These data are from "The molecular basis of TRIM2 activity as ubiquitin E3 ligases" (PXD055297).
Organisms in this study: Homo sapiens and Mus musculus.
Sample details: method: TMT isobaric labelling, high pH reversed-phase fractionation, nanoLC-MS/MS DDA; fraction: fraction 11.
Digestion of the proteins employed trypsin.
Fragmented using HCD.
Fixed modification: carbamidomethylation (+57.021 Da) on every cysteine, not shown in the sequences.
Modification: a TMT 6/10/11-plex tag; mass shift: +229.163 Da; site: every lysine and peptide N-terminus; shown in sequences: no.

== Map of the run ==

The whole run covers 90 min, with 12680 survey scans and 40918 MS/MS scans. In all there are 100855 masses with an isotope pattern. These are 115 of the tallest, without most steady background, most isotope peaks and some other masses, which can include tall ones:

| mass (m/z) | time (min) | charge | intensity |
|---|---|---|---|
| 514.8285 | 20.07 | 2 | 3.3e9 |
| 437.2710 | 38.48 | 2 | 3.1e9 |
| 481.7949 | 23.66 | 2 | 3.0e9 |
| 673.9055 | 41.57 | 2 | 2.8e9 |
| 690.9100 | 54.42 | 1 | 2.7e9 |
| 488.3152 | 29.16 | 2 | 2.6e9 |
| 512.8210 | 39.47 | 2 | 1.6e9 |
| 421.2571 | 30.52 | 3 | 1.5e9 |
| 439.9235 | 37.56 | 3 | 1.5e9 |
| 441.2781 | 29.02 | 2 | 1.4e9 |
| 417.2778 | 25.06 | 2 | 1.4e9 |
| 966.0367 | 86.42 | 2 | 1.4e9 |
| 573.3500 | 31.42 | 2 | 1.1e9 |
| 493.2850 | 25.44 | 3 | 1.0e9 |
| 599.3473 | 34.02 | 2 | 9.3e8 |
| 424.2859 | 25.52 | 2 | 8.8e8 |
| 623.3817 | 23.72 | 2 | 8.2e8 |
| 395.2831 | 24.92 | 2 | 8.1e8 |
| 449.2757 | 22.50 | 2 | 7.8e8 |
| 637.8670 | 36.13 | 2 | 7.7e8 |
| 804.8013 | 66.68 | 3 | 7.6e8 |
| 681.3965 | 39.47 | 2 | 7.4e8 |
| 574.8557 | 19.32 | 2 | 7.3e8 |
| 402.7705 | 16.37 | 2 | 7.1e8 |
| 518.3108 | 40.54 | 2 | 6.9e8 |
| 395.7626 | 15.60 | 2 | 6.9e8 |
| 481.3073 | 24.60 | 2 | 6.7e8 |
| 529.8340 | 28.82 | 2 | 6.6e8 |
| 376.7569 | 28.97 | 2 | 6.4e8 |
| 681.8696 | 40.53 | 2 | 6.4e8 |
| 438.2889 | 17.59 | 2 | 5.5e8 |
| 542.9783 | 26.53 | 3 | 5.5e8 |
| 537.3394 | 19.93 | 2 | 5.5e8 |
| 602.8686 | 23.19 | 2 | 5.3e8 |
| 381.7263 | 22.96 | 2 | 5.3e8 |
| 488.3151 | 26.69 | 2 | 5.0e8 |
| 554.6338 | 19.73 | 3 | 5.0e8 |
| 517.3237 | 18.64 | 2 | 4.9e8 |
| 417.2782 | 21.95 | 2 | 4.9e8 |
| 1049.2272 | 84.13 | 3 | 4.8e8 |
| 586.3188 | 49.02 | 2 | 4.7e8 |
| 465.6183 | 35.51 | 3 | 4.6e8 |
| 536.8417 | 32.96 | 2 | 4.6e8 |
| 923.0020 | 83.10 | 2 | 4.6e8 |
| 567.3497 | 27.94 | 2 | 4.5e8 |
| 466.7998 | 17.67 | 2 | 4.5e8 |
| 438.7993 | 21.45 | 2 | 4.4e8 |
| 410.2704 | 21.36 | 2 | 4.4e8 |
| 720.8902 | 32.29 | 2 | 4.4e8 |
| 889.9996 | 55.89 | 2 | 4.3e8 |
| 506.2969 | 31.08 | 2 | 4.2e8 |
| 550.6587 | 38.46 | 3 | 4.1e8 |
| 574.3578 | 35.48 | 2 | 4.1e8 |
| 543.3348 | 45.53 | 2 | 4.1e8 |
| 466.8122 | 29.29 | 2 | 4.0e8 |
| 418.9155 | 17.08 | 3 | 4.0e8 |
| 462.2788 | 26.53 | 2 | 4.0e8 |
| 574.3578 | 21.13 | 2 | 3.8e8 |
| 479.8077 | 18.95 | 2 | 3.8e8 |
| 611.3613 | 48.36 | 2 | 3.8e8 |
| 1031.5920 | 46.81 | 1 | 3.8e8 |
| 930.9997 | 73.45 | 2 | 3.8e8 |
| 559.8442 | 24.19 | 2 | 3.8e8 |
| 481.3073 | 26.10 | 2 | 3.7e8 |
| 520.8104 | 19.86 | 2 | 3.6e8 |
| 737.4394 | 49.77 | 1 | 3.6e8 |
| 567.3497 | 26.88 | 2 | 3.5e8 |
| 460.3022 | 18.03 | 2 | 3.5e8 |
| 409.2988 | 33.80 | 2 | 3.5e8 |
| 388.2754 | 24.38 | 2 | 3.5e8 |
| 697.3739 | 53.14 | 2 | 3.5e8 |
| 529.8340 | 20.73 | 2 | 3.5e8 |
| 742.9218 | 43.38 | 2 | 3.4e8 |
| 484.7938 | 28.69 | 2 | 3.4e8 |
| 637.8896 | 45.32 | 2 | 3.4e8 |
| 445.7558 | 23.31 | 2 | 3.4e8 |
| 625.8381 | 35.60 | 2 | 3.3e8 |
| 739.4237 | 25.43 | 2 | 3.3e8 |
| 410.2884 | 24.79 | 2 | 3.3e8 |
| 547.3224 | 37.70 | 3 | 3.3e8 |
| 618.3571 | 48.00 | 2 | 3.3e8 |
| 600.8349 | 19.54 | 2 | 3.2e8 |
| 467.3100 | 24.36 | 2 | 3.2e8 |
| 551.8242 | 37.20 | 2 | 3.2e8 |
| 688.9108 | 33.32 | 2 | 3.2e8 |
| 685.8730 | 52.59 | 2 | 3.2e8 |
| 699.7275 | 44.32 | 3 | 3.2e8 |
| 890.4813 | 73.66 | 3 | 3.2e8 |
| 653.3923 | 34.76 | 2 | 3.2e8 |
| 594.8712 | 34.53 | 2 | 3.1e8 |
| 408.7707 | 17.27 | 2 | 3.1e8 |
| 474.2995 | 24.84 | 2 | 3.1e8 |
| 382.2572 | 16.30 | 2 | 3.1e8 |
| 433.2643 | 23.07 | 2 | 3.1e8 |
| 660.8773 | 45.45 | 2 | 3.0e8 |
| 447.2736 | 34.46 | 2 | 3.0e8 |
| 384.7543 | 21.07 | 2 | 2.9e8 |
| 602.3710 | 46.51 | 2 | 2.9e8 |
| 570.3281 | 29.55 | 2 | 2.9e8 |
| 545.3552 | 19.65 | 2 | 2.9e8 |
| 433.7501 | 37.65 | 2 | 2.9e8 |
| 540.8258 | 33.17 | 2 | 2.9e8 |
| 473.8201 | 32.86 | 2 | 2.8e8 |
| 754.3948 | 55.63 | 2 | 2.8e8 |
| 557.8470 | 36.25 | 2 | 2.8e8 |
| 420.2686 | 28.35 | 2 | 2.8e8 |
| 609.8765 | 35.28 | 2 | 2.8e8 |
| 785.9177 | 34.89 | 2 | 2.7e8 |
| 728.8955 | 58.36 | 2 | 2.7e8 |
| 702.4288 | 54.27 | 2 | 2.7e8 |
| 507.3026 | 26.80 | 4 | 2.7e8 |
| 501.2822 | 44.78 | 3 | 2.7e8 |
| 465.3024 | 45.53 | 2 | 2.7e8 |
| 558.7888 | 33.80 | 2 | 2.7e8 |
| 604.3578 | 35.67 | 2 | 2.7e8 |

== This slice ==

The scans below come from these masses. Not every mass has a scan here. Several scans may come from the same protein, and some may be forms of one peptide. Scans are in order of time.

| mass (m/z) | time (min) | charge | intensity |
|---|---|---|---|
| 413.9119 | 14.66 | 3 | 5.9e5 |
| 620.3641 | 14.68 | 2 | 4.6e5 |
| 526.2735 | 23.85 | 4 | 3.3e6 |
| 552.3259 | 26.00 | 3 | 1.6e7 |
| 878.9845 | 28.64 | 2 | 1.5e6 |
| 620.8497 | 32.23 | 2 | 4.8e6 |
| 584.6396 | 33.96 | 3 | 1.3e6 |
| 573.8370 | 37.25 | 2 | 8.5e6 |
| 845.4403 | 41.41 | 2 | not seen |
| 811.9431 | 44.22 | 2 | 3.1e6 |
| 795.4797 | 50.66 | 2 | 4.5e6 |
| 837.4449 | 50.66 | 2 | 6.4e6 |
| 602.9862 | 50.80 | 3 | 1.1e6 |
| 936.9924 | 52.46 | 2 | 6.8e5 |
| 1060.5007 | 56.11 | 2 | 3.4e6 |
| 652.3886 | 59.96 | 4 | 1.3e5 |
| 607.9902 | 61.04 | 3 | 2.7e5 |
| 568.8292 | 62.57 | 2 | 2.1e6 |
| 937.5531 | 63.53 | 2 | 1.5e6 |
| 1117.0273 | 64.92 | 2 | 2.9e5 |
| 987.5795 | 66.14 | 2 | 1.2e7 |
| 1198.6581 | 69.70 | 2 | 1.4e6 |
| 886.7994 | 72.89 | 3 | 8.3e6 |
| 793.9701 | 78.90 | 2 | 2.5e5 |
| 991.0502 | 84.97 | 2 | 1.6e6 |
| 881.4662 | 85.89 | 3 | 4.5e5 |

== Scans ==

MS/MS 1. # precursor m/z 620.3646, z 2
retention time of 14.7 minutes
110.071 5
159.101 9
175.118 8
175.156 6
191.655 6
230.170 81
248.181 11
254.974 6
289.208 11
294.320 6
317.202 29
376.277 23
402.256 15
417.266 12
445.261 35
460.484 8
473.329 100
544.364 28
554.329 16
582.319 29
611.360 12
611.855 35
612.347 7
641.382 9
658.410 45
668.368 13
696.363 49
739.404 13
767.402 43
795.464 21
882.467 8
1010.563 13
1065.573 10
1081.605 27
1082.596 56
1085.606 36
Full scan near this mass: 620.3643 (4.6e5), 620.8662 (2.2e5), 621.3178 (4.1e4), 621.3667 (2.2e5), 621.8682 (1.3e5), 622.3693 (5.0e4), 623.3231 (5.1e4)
Annotated peaks:
y1 +K	376.277
y2 +P	473.329
y3 +A	544.364
y4 +N	658.410
y5 +H	795.464
b1 +S	317.202
b2 +Q	445.261
b3 +H	582.319
b4 +N	696.363
b5 +A	767.402
y4-NH3	641.382
a1	289.208
a2	417.266
a3	554.329
a4	668.368
a5	739.404
prec-H2O^2+	611.360
prec-NH3^2+	611.855
immonium H	110.071
cleaved tag	230.170
First choice: SQHNAPK
Match probability: 99%
From: 7-dehydrocholesterol reductase (Dhcr7, O88455)

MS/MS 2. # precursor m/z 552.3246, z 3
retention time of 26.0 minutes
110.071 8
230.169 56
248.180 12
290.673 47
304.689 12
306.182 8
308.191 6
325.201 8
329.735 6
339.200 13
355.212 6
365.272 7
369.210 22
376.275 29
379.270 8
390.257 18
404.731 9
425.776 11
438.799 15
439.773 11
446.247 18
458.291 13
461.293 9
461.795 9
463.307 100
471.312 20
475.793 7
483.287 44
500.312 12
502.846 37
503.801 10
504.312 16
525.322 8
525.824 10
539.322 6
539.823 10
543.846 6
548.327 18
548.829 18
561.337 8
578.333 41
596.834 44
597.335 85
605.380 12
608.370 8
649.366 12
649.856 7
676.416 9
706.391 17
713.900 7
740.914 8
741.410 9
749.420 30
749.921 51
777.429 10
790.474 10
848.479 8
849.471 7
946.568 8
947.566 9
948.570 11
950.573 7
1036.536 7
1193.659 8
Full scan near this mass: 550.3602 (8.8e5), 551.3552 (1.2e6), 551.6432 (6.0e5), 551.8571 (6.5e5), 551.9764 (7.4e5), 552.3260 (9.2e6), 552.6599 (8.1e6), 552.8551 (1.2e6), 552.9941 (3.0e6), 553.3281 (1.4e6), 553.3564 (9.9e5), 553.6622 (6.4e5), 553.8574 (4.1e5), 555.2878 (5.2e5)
Annotated peaks:
y1 +K	376.275
y2 +S	463.307
y3 +N[Deamidated]	578.333
y4 +A	649.366
y5 +G	706.391
y6 +A	777.429
b2 +NR	500.312
b6^2+	439.773
b8^2+ +AG	503.801
b9^2+ +A	539.322
b10^2+ +N[Deamidated]	596.834
b2-NH3	483.287
b3-NH3^2+	290.673
b4-NH3^2+	339.200
b5-NH3	790.474
cleaved tag	230.169
First choice: NRPPLAAGAN[Deamidated]SK
Match probability: 99%
From: Lamina-associated polypeptide 2, isoforms beta/delta/epsilon/gamma (Tmpo, Q61029)

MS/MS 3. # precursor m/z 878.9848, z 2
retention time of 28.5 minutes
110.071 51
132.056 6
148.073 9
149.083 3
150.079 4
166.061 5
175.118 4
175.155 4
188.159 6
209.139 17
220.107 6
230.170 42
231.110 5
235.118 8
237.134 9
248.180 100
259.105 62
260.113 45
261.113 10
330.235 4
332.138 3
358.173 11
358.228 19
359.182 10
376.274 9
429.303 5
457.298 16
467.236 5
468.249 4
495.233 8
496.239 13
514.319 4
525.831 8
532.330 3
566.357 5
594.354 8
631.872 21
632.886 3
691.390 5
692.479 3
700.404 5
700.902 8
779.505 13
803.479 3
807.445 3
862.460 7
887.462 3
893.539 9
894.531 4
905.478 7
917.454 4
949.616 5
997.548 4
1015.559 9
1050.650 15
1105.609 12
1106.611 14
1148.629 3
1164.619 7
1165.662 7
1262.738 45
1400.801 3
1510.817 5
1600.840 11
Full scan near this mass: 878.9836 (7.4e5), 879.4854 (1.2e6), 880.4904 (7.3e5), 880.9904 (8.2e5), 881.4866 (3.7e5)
Annotated peaks: none made
First choice: unassigned

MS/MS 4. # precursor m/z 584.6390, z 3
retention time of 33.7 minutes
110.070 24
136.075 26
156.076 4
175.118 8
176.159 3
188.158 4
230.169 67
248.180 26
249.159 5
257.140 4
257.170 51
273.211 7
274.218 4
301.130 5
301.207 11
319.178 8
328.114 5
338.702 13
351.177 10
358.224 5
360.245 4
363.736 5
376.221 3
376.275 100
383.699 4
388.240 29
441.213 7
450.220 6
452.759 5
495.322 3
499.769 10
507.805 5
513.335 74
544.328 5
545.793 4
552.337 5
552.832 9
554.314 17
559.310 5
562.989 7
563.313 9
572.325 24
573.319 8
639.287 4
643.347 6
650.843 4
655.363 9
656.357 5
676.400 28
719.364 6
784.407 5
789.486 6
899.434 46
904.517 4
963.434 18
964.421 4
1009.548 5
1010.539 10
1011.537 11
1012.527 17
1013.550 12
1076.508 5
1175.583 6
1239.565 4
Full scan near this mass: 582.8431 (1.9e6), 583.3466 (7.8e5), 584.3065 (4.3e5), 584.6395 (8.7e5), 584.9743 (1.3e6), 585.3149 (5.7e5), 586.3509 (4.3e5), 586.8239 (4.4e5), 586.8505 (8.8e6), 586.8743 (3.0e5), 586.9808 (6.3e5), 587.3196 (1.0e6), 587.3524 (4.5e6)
Annotated peaks: none made
First choice: unassigned

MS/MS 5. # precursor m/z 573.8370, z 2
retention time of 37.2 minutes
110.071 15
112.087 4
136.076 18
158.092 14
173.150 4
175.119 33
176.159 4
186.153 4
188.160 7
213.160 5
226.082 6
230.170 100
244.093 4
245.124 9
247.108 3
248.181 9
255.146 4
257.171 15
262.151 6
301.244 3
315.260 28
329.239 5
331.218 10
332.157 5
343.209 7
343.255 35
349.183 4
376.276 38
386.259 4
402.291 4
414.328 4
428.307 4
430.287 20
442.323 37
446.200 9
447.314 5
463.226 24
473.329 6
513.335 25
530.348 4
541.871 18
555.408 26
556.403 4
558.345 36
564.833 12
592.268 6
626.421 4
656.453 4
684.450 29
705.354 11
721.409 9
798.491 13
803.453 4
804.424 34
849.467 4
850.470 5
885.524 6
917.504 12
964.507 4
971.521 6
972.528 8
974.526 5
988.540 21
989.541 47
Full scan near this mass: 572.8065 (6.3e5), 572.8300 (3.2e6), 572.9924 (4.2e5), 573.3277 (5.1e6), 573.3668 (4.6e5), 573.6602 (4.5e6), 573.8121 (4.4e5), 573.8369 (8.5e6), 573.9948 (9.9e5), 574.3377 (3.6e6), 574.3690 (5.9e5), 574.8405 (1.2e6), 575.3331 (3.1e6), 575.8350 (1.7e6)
Annotated peaks:
y1 +R	175.119
y2 +S	262.151
y3 +S	349.183
y4 +N	463.226
y5 +E	592.268
y6 +L	705.354
y7 +V	804.424
b1 +I	343.255
b2 +V	442.323
b3 +L	555.408
b4 +E	684.450
b5 +N	798.491
b6 +S	885.524
y1-NH3	158.092
y2-NH3	245.124
y3-NH3	332.157
y4-NH3	446.200
a1	315.260
a2	414.328
a4	656.453
prec-H2O^2+	564.833
immonium R-NH3	112.087
cleaved tag	230.170
First choice: IVLENSSR
Match probability: 99%
From: Engulfment and cell motility protein 2 (Elmo2, Q8BHL5) (or a close relative)

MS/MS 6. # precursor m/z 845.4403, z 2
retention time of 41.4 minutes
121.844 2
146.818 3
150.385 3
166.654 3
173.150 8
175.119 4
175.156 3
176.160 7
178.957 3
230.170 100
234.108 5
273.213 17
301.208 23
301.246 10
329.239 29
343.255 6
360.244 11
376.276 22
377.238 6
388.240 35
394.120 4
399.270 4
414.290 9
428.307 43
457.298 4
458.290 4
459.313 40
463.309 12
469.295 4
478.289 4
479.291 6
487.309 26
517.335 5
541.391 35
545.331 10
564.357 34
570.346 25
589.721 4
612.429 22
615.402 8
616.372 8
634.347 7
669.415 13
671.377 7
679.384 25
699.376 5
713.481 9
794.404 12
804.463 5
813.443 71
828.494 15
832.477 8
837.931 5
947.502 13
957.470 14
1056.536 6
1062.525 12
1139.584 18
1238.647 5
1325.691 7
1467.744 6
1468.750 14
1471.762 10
Annotated peaks:
y1 +K	376.276
y2 +S	463.309
y3 +T	564.357
y4 +D	679.384
y5 +D	794.404
y6 +Y	957.470
y7 +V	1056.536
b1 +A	301.208
b2 +S	388.240
b3 +V	487.309
b4 +M[Oxidation]	634.347
y8-CH4SO	1139.584
y9-CH4SO	1238.647
b3-H2O	469.295
b4-CH4SO	570.346
b5-CH4SO	669.415
b6-CH4SO	832.477
b7-CH4SO	947.502
b8-CH4SO	1062.525
a1	273.213
a2	360.244
a3	459.313
prec-CH4SO^2+	813.443
cleaved tag	230.170
First choice: ASVM[Oxidation]VYDDTSK
Match probability: 99%
From: Ena/VASP-like protein (Evl, P70429)

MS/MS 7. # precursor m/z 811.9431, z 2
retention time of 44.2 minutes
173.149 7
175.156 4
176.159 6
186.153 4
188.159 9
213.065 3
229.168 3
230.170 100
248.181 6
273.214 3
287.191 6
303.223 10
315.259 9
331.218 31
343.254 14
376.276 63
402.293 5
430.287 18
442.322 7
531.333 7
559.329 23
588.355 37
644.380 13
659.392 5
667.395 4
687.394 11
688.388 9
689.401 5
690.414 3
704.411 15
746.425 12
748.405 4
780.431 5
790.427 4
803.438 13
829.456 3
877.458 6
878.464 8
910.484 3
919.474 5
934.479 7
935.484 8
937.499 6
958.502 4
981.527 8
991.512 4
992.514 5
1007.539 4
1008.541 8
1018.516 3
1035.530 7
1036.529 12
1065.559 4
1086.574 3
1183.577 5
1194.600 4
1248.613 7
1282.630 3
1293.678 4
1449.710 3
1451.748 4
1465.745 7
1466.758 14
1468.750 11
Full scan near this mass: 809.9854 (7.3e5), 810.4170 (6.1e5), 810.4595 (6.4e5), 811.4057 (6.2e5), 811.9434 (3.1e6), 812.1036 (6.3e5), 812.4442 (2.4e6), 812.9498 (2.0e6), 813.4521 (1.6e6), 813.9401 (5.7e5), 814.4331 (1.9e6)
Annotated peaks: none made
First choice: unknown

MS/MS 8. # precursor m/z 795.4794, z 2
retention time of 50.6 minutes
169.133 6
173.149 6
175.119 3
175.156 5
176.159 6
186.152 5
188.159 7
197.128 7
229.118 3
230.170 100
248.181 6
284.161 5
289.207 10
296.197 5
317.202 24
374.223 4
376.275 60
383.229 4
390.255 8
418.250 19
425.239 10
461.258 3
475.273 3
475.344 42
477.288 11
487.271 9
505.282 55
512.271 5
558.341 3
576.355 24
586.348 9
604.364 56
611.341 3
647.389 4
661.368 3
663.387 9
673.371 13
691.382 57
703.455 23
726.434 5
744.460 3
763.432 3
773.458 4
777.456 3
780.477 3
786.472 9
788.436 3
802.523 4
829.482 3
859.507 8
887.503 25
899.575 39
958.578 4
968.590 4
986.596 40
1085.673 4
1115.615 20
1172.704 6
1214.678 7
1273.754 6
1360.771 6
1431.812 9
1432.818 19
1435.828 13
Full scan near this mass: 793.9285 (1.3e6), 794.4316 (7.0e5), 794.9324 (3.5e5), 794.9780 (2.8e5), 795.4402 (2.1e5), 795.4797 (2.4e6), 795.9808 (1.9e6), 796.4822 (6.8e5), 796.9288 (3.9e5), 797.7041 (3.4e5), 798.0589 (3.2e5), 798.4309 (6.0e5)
Annotated peaks:
y1 +K	376.275
y2 +V	475.344
y4 +VE	703.455
y5 +V	802.523
y6 +P	899.575
y8 +VS	1085.673
y9 +S	1172.704
y10 +T	1273.754
b1 +S	317.202
b2 +T	418.250
b3 +S	505.282
b5 +VS	691.382
b6 +P	788.436
b7 +V	887.503
b9 +VE	1115.615
b10 +V	1214.678
y7-H2O	968.590
b3-H2O	487.271
b5-H2O	673.371
a1	289.207
a2	390.255
a3	477.288
a5	663.387
a7	859.507
prec-H2O^2+	786.472
internal PV-CO	169.133
internal PV	197.128
internal VE	229.118
internal VSP	284.161
internal PVV	296.197
internal VSPV	383.229
internal PVVE	425.239
cleaved tag	230.170
First choice: STSVSPVVEVK
Match probability: 99%
From: SH3 domain-binding protein 4 (Sh3bp4, Q921I6)

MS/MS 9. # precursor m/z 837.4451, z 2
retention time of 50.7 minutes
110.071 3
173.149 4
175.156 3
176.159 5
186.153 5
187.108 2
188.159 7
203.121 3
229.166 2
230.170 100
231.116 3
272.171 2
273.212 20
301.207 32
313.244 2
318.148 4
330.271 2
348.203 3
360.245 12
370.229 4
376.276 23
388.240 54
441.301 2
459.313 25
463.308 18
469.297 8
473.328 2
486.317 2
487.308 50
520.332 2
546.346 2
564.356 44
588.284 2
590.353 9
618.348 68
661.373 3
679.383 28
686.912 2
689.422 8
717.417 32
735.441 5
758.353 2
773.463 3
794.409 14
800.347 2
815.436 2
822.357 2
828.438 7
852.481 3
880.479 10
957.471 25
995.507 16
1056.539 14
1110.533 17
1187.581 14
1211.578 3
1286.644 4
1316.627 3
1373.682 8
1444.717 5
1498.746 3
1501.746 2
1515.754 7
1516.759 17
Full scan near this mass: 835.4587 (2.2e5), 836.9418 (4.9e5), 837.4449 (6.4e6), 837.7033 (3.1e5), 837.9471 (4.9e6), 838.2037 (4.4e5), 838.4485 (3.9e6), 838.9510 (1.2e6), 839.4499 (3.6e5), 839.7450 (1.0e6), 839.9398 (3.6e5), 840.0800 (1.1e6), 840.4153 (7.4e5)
Relative to scan 6, this peptide measures about 15.99 Da lighter. Recurring here: scan 6's b3, y1, y2, y3, y4, y5, y6 and y7. Shifted by that mass: that scan's b4 to 618.348.
Annotated peaks:
y1 +K	376.276
y2 +S	463.308
y3 +T	564.356
y4 +D	679.383
y5 +D	794.409
y6 +Y	957.471
y7 +V	1056.539
y8 +M	1187.581
y9 +V	1286.644
y10 +S	1373.682
b1 +A	301.207
b2 +S	388.240
b3 +V	487.308
b4 +M	618.348
b5 +V	717.417
b6 +Y	880.479
b7 +D	995.507
b8 +D	1110.533
b9 +T	1211.578
y3-H2O	546.346
y4-H2O	661.373
b2-H2O	370.229
b3-H2O	469.297
a1	273.212
a2	360.245
a3	459.313
a4	590.353
a5	689.422
a6	852.481
prec-H2O^2+	828.438
internal SV	187.108
internal VM-CO	203.121
internal VM	231.116
internal SVM	318.148
cleaved tag	230.170
First choice: ASVMVYDDTSK
Match probability: 99%
From: Ena/VASP-like protein (Evl, P70429)

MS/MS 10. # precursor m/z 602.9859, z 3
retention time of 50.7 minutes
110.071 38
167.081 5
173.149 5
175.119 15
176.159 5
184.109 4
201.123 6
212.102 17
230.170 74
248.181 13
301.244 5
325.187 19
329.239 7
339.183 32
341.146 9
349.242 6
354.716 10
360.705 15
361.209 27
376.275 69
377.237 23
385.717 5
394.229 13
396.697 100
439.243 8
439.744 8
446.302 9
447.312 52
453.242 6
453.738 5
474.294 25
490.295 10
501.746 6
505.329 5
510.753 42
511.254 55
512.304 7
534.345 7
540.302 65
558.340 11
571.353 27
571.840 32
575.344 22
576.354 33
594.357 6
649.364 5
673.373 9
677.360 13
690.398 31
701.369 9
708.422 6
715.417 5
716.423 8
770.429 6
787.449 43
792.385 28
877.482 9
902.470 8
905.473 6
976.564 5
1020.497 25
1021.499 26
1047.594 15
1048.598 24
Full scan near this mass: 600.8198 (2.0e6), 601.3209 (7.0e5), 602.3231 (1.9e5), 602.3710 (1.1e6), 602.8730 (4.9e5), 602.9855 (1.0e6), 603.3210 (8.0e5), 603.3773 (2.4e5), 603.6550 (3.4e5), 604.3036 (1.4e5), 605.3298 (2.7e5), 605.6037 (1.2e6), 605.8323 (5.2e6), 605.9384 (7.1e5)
Annotated peaks:
y1 +K	376.275
y2 +A	447.312
y3 +E	576.354
y4 +N	690.398
y5 +P	787.449
y5^2+	394.229
y6 +D	902.470
b1 +F	377.237
b2 +Y	540.302
b3 +H	677.360
b3^2+	339.183
b4 +D	792.385
b4^2+	396.697
b5 +L	905.473
b5^2+	453.242
b6 +D	1020.497
b6^2+	510.753
y3-H2O	558.340
y4-NH3	673.373
y5-NH3	770.429
y5-NH3^2+	385.717
b6-H2O^2+	501.746
a1	349.242
a2	512.304
a3	649.364
internal PN-CO	184.109
internal PN	212.102
internal PNE	341.146
immonium H	110.071
cleaved tag	230.170
b6 isotope	1021.499
First choice: FYHDLDPNEAK
Match probability: 99%
From: Heat shock 70 kDa protein 12A (HSPA12A, O43301, Homo sapiens)

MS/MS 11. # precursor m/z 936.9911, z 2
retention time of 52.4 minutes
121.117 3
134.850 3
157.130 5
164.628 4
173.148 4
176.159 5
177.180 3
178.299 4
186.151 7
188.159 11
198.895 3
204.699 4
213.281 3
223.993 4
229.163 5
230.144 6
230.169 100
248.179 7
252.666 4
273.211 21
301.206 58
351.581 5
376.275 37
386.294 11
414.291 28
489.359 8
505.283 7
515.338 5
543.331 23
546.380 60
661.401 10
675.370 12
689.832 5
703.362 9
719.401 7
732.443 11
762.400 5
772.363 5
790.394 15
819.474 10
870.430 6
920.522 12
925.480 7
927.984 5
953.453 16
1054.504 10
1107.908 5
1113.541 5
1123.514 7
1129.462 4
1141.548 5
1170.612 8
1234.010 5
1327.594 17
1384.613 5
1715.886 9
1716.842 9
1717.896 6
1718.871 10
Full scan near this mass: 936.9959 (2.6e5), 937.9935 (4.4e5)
Annotated peaks:
y1 +K	376.275
y2 +L	489.359
y3 +G	546.380
y4 +D	661.401
y5 +A	732.443
y6 +S	819.474
y7 +T	920.522
y9 +SY	1170.612
b1 +A	301.206
b2 +I	414.291
b3 +E	543.331
b4 +C	703.362
b5 +S	790.394
b6 +Y	953.453
b7 +T	1054.504
b10 +SAD	1327.594
b11 +G	1384.613
a1	273.211
a2	386.294
a3	515.338
a4	675.370
a5	762.400
prec-H2O^2+	927.984
cleaved tag	230.169
First choice: AIECSYTSADGLK
Match probability: 99%
From: 7-dehydrocholesterol reductase (Dhcr7, O88455)

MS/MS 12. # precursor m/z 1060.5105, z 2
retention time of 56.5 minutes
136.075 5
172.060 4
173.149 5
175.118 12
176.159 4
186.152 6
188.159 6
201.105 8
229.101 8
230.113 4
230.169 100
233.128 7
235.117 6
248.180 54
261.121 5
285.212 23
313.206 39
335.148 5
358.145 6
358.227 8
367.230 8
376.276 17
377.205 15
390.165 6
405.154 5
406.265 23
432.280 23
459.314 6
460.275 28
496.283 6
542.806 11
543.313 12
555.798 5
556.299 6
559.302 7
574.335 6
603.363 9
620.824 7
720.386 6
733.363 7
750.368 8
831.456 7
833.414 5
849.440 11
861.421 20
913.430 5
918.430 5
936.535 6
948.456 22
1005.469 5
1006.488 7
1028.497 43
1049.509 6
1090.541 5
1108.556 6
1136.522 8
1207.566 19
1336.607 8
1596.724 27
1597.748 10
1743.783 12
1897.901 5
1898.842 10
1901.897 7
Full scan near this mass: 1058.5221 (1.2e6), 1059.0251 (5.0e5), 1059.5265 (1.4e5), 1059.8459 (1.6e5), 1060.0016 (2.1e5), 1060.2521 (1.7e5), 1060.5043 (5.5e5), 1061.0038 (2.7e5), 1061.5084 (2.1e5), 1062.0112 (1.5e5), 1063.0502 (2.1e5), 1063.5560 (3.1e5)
Annotated peaks:
y1 +R	175.118
y2 +C	335.148
y9	948.456
y10 +T	1049.509
y11 +S	1136.522
y12 +A	1207.566
y13 +E	1336.607
y15 +PY	1596.724
y16 +F	1743.783
b1 +M[Oxidation]	377.205
b5	913.430
y3-NH3	405.154
b2-CH4SO	460.275
b4-CH4SO	720.386
a2	496.283
prec-CH4SO^2+	1028.497
internal PYE	390.165
immonium Y	136.075
cleaved tag	230.169
First choice: M[Oxidation]FPYEASTPTGISASCR
Match probability: 90%
From: Lamina-associated polypeptide 2, isoforms beta/delta/epsilon/gamma (Tmpo, Q61029)

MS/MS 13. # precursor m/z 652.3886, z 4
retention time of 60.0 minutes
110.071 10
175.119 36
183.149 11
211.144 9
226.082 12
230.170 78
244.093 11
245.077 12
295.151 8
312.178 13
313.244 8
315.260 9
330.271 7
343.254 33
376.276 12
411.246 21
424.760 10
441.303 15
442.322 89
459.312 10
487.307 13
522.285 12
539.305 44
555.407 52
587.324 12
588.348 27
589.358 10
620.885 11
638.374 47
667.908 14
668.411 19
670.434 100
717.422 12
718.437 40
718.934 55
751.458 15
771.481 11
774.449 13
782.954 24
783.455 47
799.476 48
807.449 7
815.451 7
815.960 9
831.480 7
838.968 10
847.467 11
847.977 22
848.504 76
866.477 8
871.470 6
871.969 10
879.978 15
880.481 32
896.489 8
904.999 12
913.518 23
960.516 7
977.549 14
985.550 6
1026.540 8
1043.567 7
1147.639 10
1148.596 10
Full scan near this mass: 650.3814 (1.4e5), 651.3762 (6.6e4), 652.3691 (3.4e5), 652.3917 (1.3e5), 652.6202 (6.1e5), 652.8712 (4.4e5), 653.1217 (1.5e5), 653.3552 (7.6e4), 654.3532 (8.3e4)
Annotated peaks: none made
First choice: no peptide assigned
Some peaks fit a peptide that may have been co-isolated: LVLDENEETKEPLVQVHR, 4+, precursor 652.37. Ions: y1 175.119, y2 312.178, y3 411.246, b2 442.322, y4 539.305, b3 555.407, y5 638.374, b4 670.434, y6 751.458, b5 799.476, b6 913.518, y8 977.549

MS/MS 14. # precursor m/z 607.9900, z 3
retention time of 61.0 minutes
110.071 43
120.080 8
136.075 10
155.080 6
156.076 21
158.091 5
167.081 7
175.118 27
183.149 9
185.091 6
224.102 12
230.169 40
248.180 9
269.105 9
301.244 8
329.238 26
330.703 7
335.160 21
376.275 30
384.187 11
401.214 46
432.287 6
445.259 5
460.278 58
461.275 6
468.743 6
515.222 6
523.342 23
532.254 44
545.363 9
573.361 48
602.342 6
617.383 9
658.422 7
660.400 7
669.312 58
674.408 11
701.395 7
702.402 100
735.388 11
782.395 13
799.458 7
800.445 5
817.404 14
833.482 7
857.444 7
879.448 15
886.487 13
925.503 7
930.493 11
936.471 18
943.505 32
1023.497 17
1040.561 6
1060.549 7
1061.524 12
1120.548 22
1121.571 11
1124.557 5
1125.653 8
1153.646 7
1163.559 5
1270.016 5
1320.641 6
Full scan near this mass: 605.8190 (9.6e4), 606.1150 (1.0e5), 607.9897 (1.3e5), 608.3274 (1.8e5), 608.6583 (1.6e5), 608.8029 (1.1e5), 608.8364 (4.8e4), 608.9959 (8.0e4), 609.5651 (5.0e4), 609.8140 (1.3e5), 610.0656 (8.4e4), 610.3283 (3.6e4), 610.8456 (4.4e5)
Annotated peaks:
y1 +R	175.118
y3 +PE	401.214
y4 +M	532.254
y5 +H	669.312
y5^2+	335.160
y6 +I	782.395
y7 +P	879.448
y8 +G	936.471
y9 +S	1023.497
y10 +P	1120.548
b1 +V	329.238
b2 +M	460.278
b3 +I	573.361
b4 +E	702.402
b5 +P	799.458
b6 +S	886.487
b7 +G	943.505
b8 +P	1040.561
b9 +I	1153.646
y1-NH3	158.091
y3-NH3	384.187
y4-NH3	515.222
b7-H2O	925.503
a1	301.244
a2	432.287
a3	545.363
a4	674.408
a9	1125.653
internal GP	155.080
internal PS-H2O	167.081
internal PS	185.091
internal HM	269.105
immonium H	110.071
cleaved tag	230.169
First choice: VMIEPSGPIHMPER
Match probability: 99%
From: Nephronectin (Npnt, Q91V88)

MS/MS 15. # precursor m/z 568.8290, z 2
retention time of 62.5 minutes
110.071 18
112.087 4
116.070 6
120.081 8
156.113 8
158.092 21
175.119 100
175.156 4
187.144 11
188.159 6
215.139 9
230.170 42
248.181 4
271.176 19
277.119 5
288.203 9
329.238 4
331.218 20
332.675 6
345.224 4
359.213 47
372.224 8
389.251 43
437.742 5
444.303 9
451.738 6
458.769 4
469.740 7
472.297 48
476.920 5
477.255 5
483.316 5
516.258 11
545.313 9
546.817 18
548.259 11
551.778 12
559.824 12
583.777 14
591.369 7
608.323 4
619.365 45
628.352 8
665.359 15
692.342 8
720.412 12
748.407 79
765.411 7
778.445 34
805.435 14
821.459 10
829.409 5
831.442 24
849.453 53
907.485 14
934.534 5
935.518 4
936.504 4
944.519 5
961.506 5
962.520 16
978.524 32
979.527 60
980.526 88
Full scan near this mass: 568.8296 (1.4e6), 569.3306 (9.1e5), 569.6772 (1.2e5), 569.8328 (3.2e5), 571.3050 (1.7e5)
Annotated peaks:
y1 +R	175.119
y2 +L	288.203
y3 +T	389.251
y5 +FE	665.359
y6 +I	778.445
b1 +E	359.213
b2 +I	472.297
b3 +F	619.365
b4 +E	748.407
b5 +T	849.453
y1-NH3	158.092
y2-NH3	271.176
y3-NH3	372.224
b5-H2O	831.442
a1	331.218
a2	444.303
a3	591.369
a4	720.412
a5	821.459
prec-H2O^2+	559.824
internal TL-CO	187.144
internal TL	215.139
internal FE	277.119
immonium R-NH3	112.087
immonium F	120.081
cleaved tag	230.170
First choice: EIFETLR
Match probability: 99%
From: Protein PBDC1 (Pbdc1, Q9D0B6)

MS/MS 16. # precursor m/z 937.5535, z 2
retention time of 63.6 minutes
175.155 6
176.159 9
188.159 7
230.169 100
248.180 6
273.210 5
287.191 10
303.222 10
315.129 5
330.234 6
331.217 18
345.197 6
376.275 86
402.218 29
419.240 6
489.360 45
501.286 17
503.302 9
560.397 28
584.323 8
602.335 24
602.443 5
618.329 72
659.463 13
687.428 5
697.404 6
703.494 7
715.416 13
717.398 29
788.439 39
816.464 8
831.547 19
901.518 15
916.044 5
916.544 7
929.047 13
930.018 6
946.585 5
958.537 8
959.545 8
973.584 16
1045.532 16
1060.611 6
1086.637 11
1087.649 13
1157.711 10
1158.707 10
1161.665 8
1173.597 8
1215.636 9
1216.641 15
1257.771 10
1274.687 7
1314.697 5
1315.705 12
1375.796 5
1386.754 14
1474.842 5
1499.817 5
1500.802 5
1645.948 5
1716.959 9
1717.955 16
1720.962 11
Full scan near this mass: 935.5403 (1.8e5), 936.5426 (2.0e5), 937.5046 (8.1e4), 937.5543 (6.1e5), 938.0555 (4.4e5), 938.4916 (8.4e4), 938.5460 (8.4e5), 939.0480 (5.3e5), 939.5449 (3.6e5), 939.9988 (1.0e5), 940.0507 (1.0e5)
Annotated peaks:
y1 +K	376.275
y2 +I	489.360
y3 +A	560.397
y4 +V	659.463
y7 +GQE	973.584
y9 +AL	1157.711
b1 +T	331.217
b3 +AT	503.302
b4 +D	618.329
b5 +V	717.398
b6 +A	788.439
b7 +L	901.518
b8 +G	958.537
b10 +QE	1215.636
b11 +V	1314.697
a1	303.222
prec-NH3^2+	929.047
internal GQE	315.129
cleaved tag	230.169
b8 isotope	959.545
y9 isotope	1158.707
First choice: TATDVALGQEVAIK
Match probability: 99%
From: Serine/threonine-protein kinase PAK 2 (Pak2, Q8CIN4)

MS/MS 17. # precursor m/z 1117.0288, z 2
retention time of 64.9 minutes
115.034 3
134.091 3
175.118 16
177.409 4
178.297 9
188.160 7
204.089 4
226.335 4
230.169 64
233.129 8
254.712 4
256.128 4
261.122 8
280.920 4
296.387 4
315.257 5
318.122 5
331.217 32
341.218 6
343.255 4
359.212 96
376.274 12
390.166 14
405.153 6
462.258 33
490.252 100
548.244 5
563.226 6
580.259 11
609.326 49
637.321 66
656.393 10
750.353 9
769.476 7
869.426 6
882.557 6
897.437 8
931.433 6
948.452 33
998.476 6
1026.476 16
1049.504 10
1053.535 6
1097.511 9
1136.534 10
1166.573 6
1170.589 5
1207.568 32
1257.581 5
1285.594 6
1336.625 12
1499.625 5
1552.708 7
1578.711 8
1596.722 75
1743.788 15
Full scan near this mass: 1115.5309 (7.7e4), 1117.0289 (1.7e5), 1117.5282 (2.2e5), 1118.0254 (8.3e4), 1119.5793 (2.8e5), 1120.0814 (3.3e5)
Relative to scan 12, this peptide measures about 113.04 Da heavier. Recurring here: scan 12's y1, y9, y10, y11, y12, y13, y15 and y16. Moved by the same mass: scan 12's b1 to 490.252 (b2 here), b5 to 1026.476 (b6 here).
Annotated peaks:
y1 +R	175.118
y7	750.353
y9 +PT	948.452
y10 +T	1049.504
y11 +S	1136.534
y12 +A	1207.568
y13 +E	1336.625
y15 +PY	1596.722
y16 +F	1743.788
b1 +E	359.212
b2 +M	490.252
b3 +F	637.321
b5 +PY	897.437
b6 +E	1026.476
b7 +A	1097.511
b9 +ST	1285.594
y2-NH3	318.122
y3-NH3	405.153
y5-NH3	563.226
y9-NH3	931.433
y15-H2O	1578.711
a1	331.217
a2	462.258
a3	609.326
a6	998.476
internal PY-CO	233.129
internal PTG	256.128
internal PY	261.122
internal PYE	390.166
cleaved tag	230.169
First choice: EMFPYEASTPTGISASCR
Match probability: 99%
From: Lamina-associated polypeptide 2, isoforms beta/delta/epsilon/gamma (Tmpo, Q61029)

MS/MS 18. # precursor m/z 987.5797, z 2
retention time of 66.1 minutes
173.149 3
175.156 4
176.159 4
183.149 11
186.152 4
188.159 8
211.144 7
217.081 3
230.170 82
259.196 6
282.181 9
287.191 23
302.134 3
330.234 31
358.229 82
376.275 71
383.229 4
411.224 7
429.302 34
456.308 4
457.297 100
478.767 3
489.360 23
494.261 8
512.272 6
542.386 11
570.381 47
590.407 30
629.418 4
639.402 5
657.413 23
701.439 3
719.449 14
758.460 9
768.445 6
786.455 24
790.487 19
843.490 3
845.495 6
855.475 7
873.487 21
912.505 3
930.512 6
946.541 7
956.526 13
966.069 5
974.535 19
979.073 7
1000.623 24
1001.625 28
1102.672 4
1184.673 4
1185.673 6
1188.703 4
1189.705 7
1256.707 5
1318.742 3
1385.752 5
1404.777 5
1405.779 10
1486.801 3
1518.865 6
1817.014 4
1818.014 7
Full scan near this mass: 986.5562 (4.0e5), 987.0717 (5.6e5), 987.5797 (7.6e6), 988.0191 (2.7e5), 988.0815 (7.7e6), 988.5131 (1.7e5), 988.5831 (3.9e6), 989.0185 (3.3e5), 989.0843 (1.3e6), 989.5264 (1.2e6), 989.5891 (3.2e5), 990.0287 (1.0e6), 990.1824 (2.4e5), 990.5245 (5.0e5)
Annotated peaks:
y1 +K	376.275
y2 +I	489.360
y3 +T	590.407
y4 +E	719.449
y5 +A	790.487
y7 +PI	1000.623
y9 +ST	1188.703
y11 +SE	1404.777
b1 +G	287.191
b2 +A	358.229
b3 +V	457.297
b4 +I	570.381
b5 +S	657.413
b6 +E	786.455
b7 +S	873.487
b8 +T	974.535
b10 +PI	1184.673
y4-H2O	701.439
b5-H2O	639.402
b6-H2O	768.445
b7-H2O	855.475
b8-H2O	956.526
a1	259.196
a2	330.234
a3	429.302
a4	542.386
a5	629.418
a6	758.460
a7	845.495
a8	946.541
prec-NH3^2+	979.073
internal PI-CO	183.149
internal PI	211.144
internal SE	217.081
internal PIA	282.181
internal AET	302.134
internal TPIA	383.229
internal PIAE	411.224
internal PIAET	512.272
cleaved tag	230.170
y7 isotope	1001.625
b10 isotope	1185.673
First choice: GAVISESTPIAETIK
Match probability: 99%
From: Lamina-associated polypeptide 2, isoforms beta/delta/epsilon/gamma (Tmpo, Q61029)

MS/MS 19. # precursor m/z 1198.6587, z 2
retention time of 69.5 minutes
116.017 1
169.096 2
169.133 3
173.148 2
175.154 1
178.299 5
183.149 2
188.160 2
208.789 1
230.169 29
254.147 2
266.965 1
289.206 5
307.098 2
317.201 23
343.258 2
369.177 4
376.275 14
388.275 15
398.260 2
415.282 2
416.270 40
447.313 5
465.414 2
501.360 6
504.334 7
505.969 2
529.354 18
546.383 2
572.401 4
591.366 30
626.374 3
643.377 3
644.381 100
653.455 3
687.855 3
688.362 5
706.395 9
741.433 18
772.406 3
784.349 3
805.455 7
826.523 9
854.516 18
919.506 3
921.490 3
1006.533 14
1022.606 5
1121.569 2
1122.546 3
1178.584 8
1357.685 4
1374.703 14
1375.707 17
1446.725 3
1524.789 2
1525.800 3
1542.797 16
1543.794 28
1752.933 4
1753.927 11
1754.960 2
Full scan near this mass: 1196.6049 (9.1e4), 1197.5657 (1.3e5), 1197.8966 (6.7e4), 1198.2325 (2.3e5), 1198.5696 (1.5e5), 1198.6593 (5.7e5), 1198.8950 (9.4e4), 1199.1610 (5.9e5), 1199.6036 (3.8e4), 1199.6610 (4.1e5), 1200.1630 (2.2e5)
Annotated peaks:
y1 +K	376.275
y2 +A	447.313
y3 +G	504.334
y4 +S	591.366
y5 +D	706.395
y6 +V	805.455
y7 +N	919.506
y8 +S	1006.533
y9 +D	1121.569
y10 +G	1178.584
y12 +PV	1374.703
y12^2+	687.855
y14 +PA	1542.797
y16 +PI	1752.933
b1 +S	317.201
b2 +V	416.270
b3 +I	529.354
b4 +D	644.381
b5 +P	741.433
b6 +I	854.516
b8 +PA	1022.606
y12-NH3	1357.685
y14-H2O	1524.789
b2-H2O	398.260
b4-H2O	626.374
a1	289.206
a2	388.275
a3	501.360
a6	826.523
internal PA	169.096
internal PVG	254.147
internal PVGD	369.177
cleaved tag	230.169
y12 isotope	1375.707
y14-H2O isotope	1525.800
y14 isotope	1543.794
First choice: SVIDPIPAPVGDSNVDSGAK
Match probability: 99%
From: Serine/threonine-protein kinase PAK 2 (Pak2, Q8CIN4)

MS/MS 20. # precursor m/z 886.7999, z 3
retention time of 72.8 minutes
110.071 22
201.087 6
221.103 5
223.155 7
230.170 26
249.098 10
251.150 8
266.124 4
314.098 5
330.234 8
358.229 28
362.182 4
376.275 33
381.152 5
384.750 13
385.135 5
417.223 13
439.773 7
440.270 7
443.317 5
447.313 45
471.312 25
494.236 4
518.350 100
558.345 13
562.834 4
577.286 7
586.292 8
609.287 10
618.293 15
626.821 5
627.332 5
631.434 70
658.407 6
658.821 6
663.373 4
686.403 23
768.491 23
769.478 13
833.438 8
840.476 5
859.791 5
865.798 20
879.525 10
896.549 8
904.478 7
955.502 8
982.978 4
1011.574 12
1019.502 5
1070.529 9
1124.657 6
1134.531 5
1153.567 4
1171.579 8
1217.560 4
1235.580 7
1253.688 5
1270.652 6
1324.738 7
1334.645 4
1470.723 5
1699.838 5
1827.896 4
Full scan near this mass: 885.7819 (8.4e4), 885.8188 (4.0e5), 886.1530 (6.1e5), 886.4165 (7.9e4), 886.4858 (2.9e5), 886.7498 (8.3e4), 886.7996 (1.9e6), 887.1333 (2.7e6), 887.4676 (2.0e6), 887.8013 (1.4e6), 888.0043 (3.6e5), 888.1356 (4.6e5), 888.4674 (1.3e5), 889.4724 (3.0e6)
Annotated peaks:
y1 +K	376.275
y2 +A	447.313
y3 +A	518.350
y4 +L	631.434
y5 +H	768.491
y5^2+	384.750
y6 +Q	896.549
y7 +D	1011.574
y8 +L	1124.657
y8^2+	562.834
y10 +AE	1324.738
b1 +Q	358.229
b2 +I	471.312
b3 +S	558.345
b4 +Q	686.403
b5 +M[Oxidation]	833.438
b6 +A	904.478
b7 +D	1019.502
b8 +D	1134.531
b9 +T	1235.580
b10 +V	1334.645
y6-NH3	879.525
y6-NH3^2+	440.270
b6-CH4SO	840.476
b7-CH4SO	955.502
b8-CH4SO	1070.529
b9-CH4SO	1171.579
b9-H2O	1217.560
b10-CH4SO	1270.652
b12-CH4SO	1470.723
a1	330.234
a2	443.317
a4	658.407
internal AE	201.087
internal HL-CO	223.155
internal HL	251.150
internal QH	266.124
internal DQH	381.152
internal LDQH	494.236
immonium H	110.071
cleaved tag	230.170
First choice: QISQM[Oxidation]ADDTVAELDQHLAAK
Match probability: 99%
From: Ribosome-recycling factor, mitochondrial (Mrrf, Q9D6S7)

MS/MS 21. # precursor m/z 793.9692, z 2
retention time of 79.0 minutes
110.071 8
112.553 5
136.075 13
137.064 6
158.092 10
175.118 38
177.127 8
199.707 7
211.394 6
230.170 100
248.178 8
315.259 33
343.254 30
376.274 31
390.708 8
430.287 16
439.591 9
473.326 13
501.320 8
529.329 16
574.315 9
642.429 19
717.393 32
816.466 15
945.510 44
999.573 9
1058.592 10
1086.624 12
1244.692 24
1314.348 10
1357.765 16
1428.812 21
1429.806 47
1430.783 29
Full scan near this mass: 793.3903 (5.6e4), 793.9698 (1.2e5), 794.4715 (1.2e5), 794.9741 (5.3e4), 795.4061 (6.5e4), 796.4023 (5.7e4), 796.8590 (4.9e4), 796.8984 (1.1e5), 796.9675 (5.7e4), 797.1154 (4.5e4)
Annotated peaks:
y1 +R	175.118
y5	642.429
y8 +EVE	999.573
y9 +S	1086.624
y11 +SA	1244.692
b1 +L	343.254
b2 +S	430.287
b3 +A	501.320
b5 +SE	717.393
b6 +V	816.466
b7 +E	945.510
b8 +I	1058.592
y1-NH3	158.092
a1	315.259
a3	473.326
cleaved tag	230.170
First choice: LSASEVEIQLIR
Match probability: 99%
From: Centrosomal protein of 85 kDa (Cep85, Q8BMK0)

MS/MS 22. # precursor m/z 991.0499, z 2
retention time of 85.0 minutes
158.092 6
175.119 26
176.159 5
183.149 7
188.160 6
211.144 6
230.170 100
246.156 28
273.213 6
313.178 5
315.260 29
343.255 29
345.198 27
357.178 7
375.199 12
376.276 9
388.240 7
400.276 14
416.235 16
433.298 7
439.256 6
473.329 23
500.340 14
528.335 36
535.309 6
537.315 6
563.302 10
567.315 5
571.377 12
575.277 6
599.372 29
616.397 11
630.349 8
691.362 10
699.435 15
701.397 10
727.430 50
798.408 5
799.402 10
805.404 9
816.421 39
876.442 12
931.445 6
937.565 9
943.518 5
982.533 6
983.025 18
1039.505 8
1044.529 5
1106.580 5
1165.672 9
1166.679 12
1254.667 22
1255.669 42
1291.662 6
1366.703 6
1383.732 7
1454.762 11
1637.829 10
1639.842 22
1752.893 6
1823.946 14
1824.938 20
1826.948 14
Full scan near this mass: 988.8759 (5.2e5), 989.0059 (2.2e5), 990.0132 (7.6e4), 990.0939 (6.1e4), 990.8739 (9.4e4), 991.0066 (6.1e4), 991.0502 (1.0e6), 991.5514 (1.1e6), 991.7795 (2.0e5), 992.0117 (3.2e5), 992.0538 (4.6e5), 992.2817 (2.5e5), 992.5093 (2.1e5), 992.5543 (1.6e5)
Annotated peaks:
y1 +R	175.119
y2 +A	246.156
y3 +E	375.199
y5 +AE	575.277
y7 +QL	816.421
y8 +D	931.445
y9 +I	1044.529
y11 +PI	1254.667
b1 +I	343.255
b2 +G	400.276
b3 +Q	528.335
b4 +A	599.372
b5 +Q	727.430
b7 +PI	937.565
b9 +ID	1165.672
y1-NH3	158.092
y7-H2O	798.408
a1	315.260
a3	500.340
a4	571.377
a5	699.435
prec-NH3^2+	982.533
internal PI-CO	183.149
internal PI	211.144
internal IDQ	357.178
internal PIID	439.256
internal PIIDQ	567.315
cleaved tag	230.170
b9 isotope	1166.679
First choice: IGQAQPIIDQLAEEAR
Match probability: 99%
From: Poly(U)-binding-splicing factor PUF60 (Puf60, Q3UEB3)

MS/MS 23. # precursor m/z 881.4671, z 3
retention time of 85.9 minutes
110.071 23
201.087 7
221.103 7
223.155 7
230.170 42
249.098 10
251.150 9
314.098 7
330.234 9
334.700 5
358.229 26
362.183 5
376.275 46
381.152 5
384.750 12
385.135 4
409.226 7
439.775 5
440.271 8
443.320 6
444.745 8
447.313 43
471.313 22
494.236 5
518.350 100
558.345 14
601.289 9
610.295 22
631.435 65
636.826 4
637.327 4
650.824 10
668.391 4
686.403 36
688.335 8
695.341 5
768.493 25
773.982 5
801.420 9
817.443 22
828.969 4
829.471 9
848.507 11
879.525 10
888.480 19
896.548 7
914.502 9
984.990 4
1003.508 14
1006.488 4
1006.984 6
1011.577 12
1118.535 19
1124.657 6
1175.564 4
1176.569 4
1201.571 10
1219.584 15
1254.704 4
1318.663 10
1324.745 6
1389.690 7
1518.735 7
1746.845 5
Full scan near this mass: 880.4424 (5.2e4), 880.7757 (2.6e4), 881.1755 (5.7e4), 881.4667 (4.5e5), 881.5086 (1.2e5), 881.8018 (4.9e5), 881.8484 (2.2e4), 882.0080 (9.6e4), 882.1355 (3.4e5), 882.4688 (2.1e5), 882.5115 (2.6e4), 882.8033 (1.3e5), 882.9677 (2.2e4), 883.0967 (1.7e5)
Compared with scan 20, the neutral mass is about 16.00 Da lighter. Recurring here: that scan's y3, y4, y5, y5^2+, y6, y7, y8 and y10. Moved by the same mass: scan 20's b5 to 817.443, b6 to 888.480, b7 to 1003.508, b8 to 1118.535, b9 to 1219.584.
Annotated peaks:
y1 +K	376.275
y2 +A	447.313
y3 +A	518.350
y4 +L	631.435
y5 +H	768.493
y5^2+	384.750
y6 +Q	896.548
y7 +D	1011.577
y8 +L	1124.657
y10 +AE	1324.745
b1 +Q	358.229
b2 +I	471.313
b3 +S	558.345
b4 +Q	686.403
b5 +M	817.443
b6 +A	888.480
b7 +D	1003.508
b8 +D	1118.535
b9 +T	1219.584
b11 +VA	1389.690
b12 +E	1518.735
b14 +LD	1746.845
b16^2+ +QH	1006.488
y6-NH3	879.525
y6-NH3^2+	440.271
b4-H2O	668.391
b9-H2O	1201.571
a1	330.234
a2	443.320
internal AE	201.087
internal HL-CO	223.155
internal HL	251.150
internal DQH	381.152
internal LDQH	494.236
immonium H	110.071
cleaved tag	230.170
b16^2+ isotope	1006.984
First choice: QISQMADDTVAELDQHLAAK
Match probability: 99%
From: Ribosome-recycling factor, mitochondrial (Mrrf, Q9D6S7)

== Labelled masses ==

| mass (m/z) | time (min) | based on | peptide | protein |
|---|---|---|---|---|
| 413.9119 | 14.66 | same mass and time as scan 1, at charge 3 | SQHNAPK | Dhcr7 |
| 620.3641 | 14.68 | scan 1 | SQHNAPK | Dhcr7 |
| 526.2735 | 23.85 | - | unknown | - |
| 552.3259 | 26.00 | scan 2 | NRPPLAAGAN[Deamidated]SK | Tmpo |
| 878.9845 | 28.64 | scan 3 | unknown | - |
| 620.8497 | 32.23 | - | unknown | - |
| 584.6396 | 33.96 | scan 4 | unknown | - |
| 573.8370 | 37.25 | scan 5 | IVLENSSR | Elmo2 (or a close relative) |
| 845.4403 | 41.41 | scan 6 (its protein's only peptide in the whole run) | ASVM[Oxidation]VYDDTSK | Evl (rests on one peptide) |
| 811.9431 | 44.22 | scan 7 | unknown | - |
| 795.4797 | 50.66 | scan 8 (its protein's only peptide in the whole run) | STSVSPVVEVK | Sh3bp4 (rests on one peptide) |
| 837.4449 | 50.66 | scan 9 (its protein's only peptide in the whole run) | ASVMVYDDTSK | Evl (rests on one peptide) |
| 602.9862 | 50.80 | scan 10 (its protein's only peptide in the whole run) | FYHDLDPNEAK | HSPA12A (rests on one peptide) |
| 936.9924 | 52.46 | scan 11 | AIECSYTSADGLK | Dhcr7 |
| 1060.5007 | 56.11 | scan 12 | M[Oxidation]FPYEASTPTGISASCR | Tmpo |
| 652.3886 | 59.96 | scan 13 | unknown | - |
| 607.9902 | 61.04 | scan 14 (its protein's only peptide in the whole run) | VMIEPSGPIHMPER | Npnt (rests on one peptide) |
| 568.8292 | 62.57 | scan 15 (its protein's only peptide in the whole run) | EIFETLR | Pbdc1 (rests on one peptide) |
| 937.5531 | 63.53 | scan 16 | TATDVALGQEVAIK | Pak2 |
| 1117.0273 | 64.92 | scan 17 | EMFPYEASTPTGISASCR | Tmpo |
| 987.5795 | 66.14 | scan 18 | GAVISESTPIAETIK | Tmpo |
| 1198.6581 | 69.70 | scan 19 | SVIDPIPAPVGDSNVDSGAK | Pak2 |
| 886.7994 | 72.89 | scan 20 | QISQM[Oxidation]ADDTVAELDQHLAAK | Mrrf |
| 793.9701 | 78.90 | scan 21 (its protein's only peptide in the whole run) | LSASEVEIQLIR | Cep85 (rests on one peptide) |
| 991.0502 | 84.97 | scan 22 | IGQAQPIIDQLAEEAR | Puf60 |
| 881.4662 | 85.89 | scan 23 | QISQMADDTVAELDQHLAAK | Mrrf |

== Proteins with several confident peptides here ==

- Scans 1 and 11: 2 peptides of 7-dehydrocholesterol reductase (Dhcr7, O88455). These scans cover residues 5-11 and 373-385 of its 471 residues.
- Scans 2, 12, 17 and 18: 4 peptides of Lamina-associated polypeptide 2, isoforms beta/delta/epsilon/gamma (Tmpo, Q61029). These scans cover residues 49-60, 271-285 and 346-363 of its 452 residues.
- Scans 16 and 19: 2 peptides of Serine/threonine-protein kinase PAK 2 (Pak2, Q8CIN4). These scans cover residues 197-216 and 265-278 of its 524 residues.